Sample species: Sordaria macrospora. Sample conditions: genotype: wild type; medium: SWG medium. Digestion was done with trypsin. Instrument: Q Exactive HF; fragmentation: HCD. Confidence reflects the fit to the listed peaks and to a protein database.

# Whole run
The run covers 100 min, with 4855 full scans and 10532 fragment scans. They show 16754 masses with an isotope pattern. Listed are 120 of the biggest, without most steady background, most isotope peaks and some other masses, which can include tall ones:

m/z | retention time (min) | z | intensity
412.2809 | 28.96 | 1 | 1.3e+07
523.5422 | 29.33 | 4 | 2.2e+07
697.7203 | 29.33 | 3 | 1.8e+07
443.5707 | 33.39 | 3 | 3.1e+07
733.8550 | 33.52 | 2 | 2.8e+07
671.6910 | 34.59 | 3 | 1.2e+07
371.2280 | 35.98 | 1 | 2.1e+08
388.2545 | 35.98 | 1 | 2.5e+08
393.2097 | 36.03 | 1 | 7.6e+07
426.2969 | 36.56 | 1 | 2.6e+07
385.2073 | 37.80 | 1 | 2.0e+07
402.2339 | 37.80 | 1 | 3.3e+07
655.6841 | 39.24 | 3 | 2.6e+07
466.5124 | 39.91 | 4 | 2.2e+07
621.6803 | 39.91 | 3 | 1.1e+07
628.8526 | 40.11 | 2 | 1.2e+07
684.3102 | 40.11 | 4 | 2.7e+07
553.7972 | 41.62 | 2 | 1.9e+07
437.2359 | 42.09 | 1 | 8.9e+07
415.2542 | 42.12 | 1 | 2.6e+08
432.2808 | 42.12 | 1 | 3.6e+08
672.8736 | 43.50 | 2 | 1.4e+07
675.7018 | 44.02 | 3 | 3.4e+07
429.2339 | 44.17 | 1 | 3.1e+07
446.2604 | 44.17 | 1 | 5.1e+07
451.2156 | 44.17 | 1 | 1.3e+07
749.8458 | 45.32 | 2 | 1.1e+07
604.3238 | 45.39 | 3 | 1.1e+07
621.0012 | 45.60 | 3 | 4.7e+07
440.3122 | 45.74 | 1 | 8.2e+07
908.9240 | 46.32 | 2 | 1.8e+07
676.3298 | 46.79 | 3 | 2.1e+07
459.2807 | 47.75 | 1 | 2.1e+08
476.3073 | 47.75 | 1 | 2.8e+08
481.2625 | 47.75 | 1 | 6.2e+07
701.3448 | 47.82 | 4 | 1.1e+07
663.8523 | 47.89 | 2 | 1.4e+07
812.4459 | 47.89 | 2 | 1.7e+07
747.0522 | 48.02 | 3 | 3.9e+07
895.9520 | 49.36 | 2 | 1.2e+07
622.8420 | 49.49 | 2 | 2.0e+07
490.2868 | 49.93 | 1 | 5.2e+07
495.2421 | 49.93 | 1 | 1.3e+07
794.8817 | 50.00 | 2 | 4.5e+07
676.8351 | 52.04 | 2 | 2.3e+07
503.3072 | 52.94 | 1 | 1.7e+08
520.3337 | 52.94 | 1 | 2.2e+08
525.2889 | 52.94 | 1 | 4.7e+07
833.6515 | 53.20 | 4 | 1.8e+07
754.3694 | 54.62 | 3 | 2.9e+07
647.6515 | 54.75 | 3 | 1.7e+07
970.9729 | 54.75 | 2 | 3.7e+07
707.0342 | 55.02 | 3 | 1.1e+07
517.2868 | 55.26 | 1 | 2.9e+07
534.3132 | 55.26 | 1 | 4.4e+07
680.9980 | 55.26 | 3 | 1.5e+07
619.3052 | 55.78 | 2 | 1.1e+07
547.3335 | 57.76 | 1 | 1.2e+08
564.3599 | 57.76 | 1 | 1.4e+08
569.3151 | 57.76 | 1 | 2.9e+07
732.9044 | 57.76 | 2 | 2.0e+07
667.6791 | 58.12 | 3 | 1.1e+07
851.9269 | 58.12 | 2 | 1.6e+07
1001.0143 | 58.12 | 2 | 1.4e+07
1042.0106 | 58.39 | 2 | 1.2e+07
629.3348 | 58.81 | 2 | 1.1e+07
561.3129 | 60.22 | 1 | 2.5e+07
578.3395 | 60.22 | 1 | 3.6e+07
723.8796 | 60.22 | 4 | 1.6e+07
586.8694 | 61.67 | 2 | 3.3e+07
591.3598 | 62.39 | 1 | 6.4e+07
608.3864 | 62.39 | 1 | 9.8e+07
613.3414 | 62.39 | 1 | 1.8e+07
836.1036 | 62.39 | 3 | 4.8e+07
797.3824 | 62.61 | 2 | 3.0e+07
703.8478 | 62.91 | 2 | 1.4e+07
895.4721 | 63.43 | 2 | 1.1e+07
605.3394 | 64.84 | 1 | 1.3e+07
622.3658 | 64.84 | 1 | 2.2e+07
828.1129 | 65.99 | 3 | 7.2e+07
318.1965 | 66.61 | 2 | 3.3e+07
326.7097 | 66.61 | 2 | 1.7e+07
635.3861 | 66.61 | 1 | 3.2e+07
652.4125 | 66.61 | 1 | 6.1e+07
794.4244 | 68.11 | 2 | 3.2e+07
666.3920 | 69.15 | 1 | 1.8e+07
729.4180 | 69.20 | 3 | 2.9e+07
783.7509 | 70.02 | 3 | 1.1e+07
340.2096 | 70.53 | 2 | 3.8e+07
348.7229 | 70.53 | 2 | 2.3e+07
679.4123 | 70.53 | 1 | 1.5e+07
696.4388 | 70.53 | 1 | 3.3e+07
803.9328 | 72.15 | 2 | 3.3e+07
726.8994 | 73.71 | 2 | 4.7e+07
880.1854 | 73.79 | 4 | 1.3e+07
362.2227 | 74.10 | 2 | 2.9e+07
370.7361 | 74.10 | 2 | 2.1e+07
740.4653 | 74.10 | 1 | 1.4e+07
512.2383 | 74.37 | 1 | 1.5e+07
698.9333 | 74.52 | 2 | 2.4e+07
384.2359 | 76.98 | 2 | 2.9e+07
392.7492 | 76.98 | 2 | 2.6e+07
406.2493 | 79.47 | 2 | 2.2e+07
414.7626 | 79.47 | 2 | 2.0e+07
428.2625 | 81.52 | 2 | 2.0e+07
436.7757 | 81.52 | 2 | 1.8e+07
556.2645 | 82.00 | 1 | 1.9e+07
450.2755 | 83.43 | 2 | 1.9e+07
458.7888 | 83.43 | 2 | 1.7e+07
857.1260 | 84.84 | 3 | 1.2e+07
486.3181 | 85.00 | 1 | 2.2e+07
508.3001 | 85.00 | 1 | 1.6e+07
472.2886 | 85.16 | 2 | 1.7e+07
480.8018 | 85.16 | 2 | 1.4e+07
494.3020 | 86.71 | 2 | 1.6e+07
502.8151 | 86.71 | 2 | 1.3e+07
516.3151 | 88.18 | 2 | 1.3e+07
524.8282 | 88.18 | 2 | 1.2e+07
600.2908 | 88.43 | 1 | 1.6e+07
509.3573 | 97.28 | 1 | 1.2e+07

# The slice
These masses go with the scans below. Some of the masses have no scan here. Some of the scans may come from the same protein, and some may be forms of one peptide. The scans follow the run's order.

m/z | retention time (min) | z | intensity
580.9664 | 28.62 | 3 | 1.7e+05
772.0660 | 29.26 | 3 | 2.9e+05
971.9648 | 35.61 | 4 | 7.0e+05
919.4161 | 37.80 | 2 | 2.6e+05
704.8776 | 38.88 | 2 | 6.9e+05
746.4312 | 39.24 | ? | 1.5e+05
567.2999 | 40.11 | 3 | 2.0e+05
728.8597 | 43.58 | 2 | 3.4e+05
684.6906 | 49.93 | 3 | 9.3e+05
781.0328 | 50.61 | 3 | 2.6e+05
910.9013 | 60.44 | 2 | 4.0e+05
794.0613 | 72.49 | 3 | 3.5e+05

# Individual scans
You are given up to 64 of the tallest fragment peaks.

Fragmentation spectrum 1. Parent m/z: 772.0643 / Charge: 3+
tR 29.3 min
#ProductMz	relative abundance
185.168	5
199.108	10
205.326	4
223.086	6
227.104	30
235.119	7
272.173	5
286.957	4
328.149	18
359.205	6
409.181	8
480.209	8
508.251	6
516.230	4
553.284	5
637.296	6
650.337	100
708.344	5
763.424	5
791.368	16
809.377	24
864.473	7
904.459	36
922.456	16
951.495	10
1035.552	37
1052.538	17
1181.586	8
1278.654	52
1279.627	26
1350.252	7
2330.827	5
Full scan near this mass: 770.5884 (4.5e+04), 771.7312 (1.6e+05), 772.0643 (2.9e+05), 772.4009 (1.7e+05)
Leading candidate: SSPHVEATIIPETSTIPGHSPR isolated at M+1, almost certain, 99%
Peaks accounted for: 199.11 [int(PE-28)], 227.10 [int(PE)], 235.12 [int(PH)], 272.17 [y2], 328.15 [int(PET)], 359.21 [y3], 409.18 [b4], 508.25 [b5], 516.23 [int(PETST)], 553.28 [y5], 637.30 [b6], 650.34 [y6], 708.34 [b7], 763.42 [y7], 791.37 [b8-18], 809.38 [b8], 864.47 [y8], 904.46 [b9-18], 922.46 [b9], 951.50 [y9], 1035.55 [b10], 1052.54 [y10], 1181.59 [y11], 1278.65 [y12]

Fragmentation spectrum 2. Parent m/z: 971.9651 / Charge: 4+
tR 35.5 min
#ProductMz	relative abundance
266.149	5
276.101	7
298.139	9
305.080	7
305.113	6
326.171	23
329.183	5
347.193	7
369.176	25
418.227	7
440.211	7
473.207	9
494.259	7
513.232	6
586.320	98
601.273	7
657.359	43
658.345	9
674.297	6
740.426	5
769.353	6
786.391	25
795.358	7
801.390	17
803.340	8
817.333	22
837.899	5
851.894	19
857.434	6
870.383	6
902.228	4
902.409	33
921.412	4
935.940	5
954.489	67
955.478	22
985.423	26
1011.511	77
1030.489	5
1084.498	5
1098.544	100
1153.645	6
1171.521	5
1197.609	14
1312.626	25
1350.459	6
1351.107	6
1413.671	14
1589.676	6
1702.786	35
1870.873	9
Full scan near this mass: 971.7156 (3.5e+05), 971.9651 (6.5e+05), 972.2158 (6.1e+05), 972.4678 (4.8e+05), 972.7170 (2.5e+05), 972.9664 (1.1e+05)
Leading candidate: KEGETEEVKAEETEIPAPVEM[Oxidation]QTDVSGPAEAPAAEAK isolated at M+1, highly likely, 95%
Peaks accounted for: 266.15 [int(PAP)], 276.10 [int(M[Oxidation]Q)], 298.14 [b3-17], 326.17 [int(PVE)], 329.18 [y7^2], 347.19 [y3], 369.18 [int(PAEA)], 418.23 [y4], 440.21 [int(PAAEA)], 473.21 [int(PVEM[Oxidation])], 494.26 [int(PAPVE)], 586.32 [y6], 657.36 [y7], 674.30 [b6], 786.39 [y8], 795.36 [b14^2], 803.34 [b7], 851.89 [b15^2], 857.43 [y9], 902.41 [b8], 935.94 [b17^2], 954.49 [y10], 1011.51 [y11], 1030.49 [b9], 1084.50 [b10-17], 1098.54 [y12], 1197.61 [y13], 1312.63 [y14], 1413.67 [y15], 1702.79 [b15], 1870.87 [b17]

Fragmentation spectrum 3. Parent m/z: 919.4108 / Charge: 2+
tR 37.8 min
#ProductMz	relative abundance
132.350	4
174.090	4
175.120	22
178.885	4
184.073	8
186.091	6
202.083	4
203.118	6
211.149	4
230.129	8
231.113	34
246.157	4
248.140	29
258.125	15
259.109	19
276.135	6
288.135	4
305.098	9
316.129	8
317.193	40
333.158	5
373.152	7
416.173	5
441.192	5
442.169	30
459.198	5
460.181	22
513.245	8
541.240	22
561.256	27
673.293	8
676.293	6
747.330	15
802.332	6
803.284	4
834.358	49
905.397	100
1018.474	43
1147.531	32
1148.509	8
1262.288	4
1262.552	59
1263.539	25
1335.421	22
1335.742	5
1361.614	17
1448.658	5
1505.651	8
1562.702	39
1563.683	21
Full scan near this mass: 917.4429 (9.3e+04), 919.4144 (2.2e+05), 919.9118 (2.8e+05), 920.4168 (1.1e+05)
Leading candidate: QFGGSVDEIASADEDAAR, almost certain, 99%
Peaks accounted for: 175.12 [y1], 184.07 [int(GGS-18)], 202.08 [int(GGS)], 246.16 [y2], 248.14 [a2], 258.13 [b2-18], 259.11 [b2-17], 276.14 [b2], 316.13 [b3-17], 317.19 [y3], 333.16 [b3], 373.15 [b4-17], 459.20 [b5-18], 460.18 [b5-17], 561.26 [y5], 673.29 [b7-18], 676.29 [y6], 747.33 [y7], 802.33 [b8-18], 834.36 [y8], 905.40 [y9], 1018.47 [y10], 1147.53 [y11], 1262.55 [y12], 1361.61 [y13], 1448.66 [y14], 1505.65 [y15], 1562.70 [y16]

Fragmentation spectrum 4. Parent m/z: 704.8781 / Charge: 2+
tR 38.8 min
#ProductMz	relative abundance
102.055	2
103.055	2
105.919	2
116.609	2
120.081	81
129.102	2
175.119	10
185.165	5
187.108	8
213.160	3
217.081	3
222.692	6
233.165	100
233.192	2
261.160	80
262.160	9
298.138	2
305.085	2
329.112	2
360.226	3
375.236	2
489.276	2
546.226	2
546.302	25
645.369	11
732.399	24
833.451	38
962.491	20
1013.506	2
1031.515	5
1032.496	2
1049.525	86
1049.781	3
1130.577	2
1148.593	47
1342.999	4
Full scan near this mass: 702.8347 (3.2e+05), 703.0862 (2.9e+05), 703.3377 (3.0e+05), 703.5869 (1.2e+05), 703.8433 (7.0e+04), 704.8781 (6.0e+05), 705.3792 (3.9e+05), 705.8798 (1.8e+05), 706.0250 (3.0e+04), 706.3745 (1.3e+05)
Leading candidate: FLVSETSVGNISR, almost certain, 99%
Peaks accounted for: 102.06 [imm E], 120.08 [imm F], 175.12 [y1], 185.17 [int(LV-28)], 187.11 [int(VS)], 213.16 [int(LV)], 217.08 [int(SE)], 233.17 [a2], 261.16 [b2], 360.23 [b3], 375.24 [y3], 489.28 [y4], 546.30 [y5], 645.37 [y6], 732.40 [y7], 833.45 [y8], 962.49 [y9], 1031.52 [y10-18], 1032.50 [y10-17], 1049.53 [y10], 1130.58 [b11-17], 1148.59 [y11]

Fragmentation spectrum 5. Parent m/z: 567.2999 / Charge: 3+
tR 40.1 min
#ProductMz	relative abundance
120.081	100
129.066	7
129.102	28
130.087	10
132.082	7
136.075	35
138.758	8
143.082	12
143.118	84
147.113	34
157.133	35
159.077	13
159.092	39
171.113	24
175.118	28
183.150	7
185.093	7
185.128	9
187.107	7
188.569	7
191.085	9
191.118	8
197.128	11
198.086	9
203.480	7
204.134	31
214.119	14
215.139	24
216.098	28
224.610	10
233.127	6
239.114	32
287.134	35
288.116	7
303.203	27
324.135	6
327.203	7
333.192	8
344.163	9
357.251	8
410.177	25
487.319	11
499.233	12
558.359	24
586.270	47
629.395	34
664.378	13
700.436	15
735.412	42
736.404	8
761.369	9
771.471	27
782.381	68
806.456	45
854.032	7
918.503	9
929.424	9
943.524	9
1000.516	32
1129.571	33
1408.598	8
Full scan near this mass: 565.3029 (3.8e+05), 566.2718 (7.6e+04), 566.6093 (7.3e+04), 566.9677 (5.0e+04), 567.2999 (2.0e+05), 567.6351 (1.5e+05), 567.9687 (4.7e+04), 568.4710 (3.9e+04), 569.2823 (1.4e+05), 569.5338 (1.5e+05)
Leading candidate: THLM[Oxidation]SPVM[Oxidation]AAAAAIVGK, almost certain, 99%
Peaks accounted for: 129.10 [y1-18], 130.09 [y1-17], 147.11 [y1], 187.11 [y2-17], 204.13 [y2], 214.12 [int(AAA)], 239.11 [b2], 303.20 [y3], 327.20 [int(AAAI)], 344.16 [int(PVM[Oxidation])], 487.32 [y5], 499.23 [b4], 558.36 [y6], 586.27 [b5], 629.40 [y7], 700.44 [y8], 771.47 [y9], 782.38 [b7], 918.50 [y10], 929.42 [b8]

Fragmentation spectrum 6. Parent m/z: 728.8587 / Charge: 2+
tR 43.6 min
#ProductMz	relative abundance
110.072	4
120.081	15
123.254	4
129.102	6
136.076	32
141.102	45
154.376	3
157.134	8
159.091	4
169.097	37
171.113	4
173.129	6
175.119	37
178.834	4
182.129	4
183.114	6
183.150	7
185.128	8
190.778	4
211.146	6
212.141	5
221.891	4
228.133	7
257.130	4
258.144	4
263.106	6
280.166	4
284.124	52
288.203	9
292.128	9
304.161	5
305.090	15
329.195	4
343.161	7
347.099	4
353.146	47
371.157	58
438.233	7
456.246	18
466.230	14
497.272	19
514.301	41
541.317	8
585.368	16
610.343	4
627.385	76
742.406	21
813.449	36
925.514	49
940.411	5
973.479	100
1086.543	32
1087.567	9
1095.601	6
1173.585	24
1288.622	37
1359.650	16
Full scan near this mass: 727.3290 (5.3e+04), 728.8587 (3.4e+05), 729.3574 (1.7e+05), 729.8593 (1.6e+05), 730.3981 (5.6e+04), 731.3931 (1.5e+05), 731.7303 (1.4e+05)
Leading candidate: PADSIC[Carbamidomethyl]ADLPLER, almost certain, 99%
Peaks accounted for: 141.10 [a2], 169.10 [b2], 175.12 [y1], 183.15 [int(LP-28)], 211.15 [int(LP)], 284.12 [b3], 304.16 [y2], 343.16 [a4], 353.15 [b4-18], 371.16 [b4], 466.23 [b5-18], 497.27 [y4-17], 514.30 [y4], 627.39 [y5], 742.41 [y6], 813.45 [y7], 973.48 [y8], 1173.59 [y10], 1288.62 [y11], 1359.65 [y12]

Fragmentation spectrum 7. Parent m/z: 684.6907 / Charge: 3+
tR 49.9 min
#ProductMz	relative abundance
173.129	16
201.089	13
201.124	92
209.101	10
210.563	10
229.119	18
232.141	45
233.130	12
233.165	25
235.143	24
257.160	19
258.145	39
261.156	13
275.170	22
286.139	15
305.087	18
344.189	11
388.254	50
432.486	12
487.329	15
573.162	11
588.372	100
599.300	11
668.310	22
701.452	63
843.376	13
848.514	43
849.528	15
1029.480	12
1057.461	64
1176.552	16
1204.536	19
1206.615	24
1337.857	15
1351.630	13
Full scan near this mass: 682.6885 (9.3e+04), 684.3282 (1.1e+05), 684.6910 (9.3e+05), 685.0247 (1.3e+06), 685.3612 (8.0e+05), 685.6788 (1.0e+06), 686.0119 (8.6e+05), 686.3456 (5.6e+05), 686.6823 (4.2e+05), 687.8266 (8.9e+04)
Leading candidate: VYAHQQDTGGFFITVLQK, highly likely, 90%
Peaks accounted for: 173.13 [int(TV-28)], 201.12 [int(TV)], 209.10 [int(AH)], 235.14 [a2], 257.16 [y2-18], 258.15 [y2-17], 275.17 [y2], 388.25 [y3], 487.33 [y4], 588.37 [y5], 599.30 [b5], 701.45 [y6], 848.51 [y7], 1057.46 [b10], 1204.54 [b11], 1351.63 [b12]

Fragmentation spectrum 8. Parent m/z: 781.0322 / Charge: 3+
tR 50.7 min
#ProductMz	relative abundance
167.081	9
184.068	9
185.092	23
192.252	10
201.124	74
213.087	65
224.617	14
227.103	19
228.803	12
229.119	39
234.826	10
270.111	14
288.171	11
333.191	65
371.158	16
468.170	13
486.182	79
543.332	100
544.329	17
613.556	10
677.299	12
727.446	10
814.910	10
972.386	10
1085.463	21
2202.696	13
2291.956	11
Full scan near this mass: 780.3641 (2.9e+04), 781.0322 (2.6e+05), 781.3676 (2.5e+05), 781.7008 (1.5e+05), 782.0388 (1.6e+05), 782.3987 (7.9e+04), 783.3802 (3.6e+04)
Leading candidate: VEPDGTDPEFNEHM[Oxidation]ALPLWK, about even, 60%; else something unlisted, about even, 40%
Peaks accounted for: 185.09 [int(PD-28)], 201.12 [a2], 213.09 [int(PD)], 227.10 [int(EP)], 229.12 [b2], 270.11 [int(PDG)], 333.19 [y2], 371.16 [int(PDGT)], 486.18 [int(PDGTD)], 543.33 [y4], 727.45 [y6]

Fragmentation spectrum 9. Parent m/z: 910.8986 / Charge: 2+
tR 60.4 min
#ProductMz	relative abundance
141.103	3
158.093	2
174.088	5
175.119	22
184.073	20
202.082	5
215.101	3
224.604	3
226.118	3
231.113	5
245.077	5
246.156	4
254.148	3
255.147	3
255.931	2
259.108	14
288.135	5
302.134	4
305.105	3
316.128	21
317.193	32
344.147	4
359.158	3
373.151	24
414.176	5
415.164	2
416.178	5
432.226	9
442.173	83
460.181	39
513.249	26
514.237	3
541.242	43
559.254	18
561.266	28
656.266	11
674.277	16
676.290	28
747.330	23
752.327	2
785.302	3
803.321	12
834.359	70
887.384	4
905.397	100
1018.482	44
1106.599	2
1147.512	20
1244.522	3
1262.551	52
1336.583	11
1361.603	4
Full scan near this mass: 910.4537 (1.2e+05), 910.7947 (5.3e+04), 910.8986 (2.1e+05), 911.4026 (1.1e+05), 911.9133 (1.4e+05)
Compared with scan 3, the neutral mass is about 17.02 Da lighter. Recurring here: that scan's y5, y6, y7, y8, y9, y10, y11 and y12. Moved by the same mass: that scan's b2 to 259.11, b3 to 316.13.
Leading candidate: [Gln->pyro-Glu]-QFGGSVDEIASADEDAAR, almost certain, 99%
Peaks accounted for: 158.09 [y1-17], 175.12 [y1], 184.07 [int(GGS-18)], 202.08 [int(GGS)], 215.10 [int(VD)], 231.11 [a2], 245.08 [int(DE)], 246.16 [y2], 259.11 [b2], 288.14 [a3], 302.13 [int(SVD)], 316.13 [b3], 317.19 [y3], 344.15 [int(VDE)], 359.16 [int(GSVD)], 373.15 [b4], 432.23 [y4], 442.17 [b5-18], 460.18 [b5], 541.24 [b6-18], 559.25 [b6], 561.27 [y5], 656.27 [b7-18], 674.28 [b7], 676.29 [y6], 747.33 [y7], 785.30 [b8-18], 803.32 [b8], 834.36 [y8], 887.38 [y9-18], 905.40 [y9], 1018.48 [y10], 1147.51 [y11], 1262.55 [y12]

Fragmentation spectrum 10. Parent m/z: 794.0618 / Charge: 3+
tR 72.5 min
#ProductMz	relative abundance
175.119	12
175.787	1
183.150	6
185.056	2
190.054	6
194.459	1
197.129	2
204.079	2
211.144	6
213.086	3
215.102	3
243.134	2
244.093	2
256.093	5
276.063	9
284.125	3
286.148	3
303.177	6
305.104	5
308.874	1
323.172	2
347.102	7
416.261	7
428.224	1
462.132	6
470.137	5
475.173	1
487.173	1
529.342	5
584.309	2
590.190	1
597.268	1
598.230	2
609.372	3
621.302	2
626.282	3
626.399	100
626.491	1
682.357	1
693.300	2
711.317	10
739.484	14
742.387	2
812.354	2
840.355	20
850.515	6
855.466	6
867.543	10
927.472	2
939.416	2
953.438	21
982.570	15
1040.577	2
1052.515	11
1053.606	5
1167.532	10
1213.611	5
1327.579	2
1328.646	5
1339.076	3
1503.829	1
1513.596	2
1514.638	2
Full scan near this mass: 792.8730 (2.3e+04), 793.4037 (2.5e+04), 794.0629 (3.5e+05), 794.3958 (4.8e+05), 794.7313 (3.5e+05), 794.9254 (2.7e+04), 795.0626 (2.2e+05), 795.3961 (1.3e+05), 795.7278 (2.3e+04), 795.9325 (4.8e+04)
Leading candidate: C[Pyro-carbamidomethyl]GGPDKIEIVDC[Carbamidomethyl]ADQLPLLQR, more likely than not, 70%; else something unlisted, less likely, 30%
Peaks accounted for: 175.12 [y1], 183.15 [int(LP-28)], 211.14 [int(LP)], 213.09 [int(PD)], 215.10 [int(VD)], 243.13 [int(IE)], 244.09 [int(DQ)], 276.06 [int(DC[Carbamidomethyl])], 286.15 [y2-17], 303.18 [y2], 347.10 [int(DC[Carbamidomethyl]A)], 416.26 [y3], 462.13 [int(DC[Carbamidomethyl]AD)], 470.14 [b5], 529.34 [y4], 598.23 [b6], 609.37 [y5-17], 626.40 [y5], 693.30 [b7-18], 711.32 [b7], 739.48 [y6], 812.35 [b15-18^2], 840.36 [b8], 850.52 [y7-17], 867.54 [y7], 953.44 [b9], 982.57 [y8], 1052.52 [b10], 1053.61 [y9], 1167.53 [b11], 1327.58 [b12], 1328.65 [y11]

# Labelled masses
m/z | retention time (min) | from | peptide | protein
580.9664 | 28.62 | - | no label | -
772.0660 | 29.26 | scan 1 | SSPHVEATIIPETSTIPGHSPR isolated at M+1 | 3-isopropylmalate dehydratase (A0A8S8ZY95)
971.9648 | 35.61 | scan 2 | KEGETEEVKAEETEIPAPVEM[Oxidation]QTDVSGPAEAPAAEAK isolated at M+1 | SAM-dependent MTase RsmB/NOP-type domain-containing protein (A0A8S9A375)
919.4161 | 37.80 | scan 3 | QFGGSVDEIASADEDAAR | SAM-dependent MTase RsmB/NOP-type domain-containing protein (A0A8S9A375)
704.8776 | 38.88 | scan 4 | FLVSETSVGNISR | SAM-dependent MTase RsmB/NOP-type domain-containing protein (A0A8S9A375)
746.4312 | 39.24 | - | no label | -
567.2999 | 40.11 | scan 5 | THLM[Oxidation]SPVM[Oxidation]AAAAAIVGK | 3-isopropylmalate dehydratase (A0A8S8ZY95)
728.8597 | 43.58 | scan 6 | PADSIC[Carbamidomethyl]ADLPLER | SAM-dependent MTase RsmB/NOP-type domain-containing protein (A0A8S9A375)
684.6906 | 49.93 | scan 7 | VYAHQQDTGGFFITVLQK | SAM-dependent MTase RsmB/NOP-type domain-containing protein (A0A8S9A375)
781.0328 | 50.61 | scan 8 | VEPDGTDPEFNEHM[Oxidation]ALPLWK (uncertain) | SAM-dependent MTase RsmB/NOP-type domain-containing protein (A0A8S9A375), if the peptide is right
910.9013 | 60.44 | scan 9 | [Gln->pyro-Glu]-QFGGSVDEIASADEDAAR | SAM-dependent MTase RsmB/NOP-type domain-containing protein (A0A8S9A375)
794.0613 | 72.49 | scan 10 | C[Pyro-carbamidomethyl]GGPDKIEIVDC[Carbamidomethyl]ADQLPLLQR (uncertain) | SAM-dependent MTase RsmB/NOP-type domain-containing protein (A0A8S9A375), if the peptide is right

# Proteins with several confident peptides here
- Scans 1 and 5: 2 peptides of 3-isopropylmalate dehydratase (SMACR_01760, A0A8S8ZY95). These scans cover residues 457-473 and 485-506 of its 784 residues.
- Scans 2, 3, 4, 6, 7 and 9: 5 peptides of SAM-dependent MTase RsmB/NOP-type domain-containing protein (SMACR_01688, A0A8S9A375). These scans cover residues 179-191, 243-260, 473-485, 489-506 and 844-880 of its 895 residues. Scans 8 and 10 may belong here too.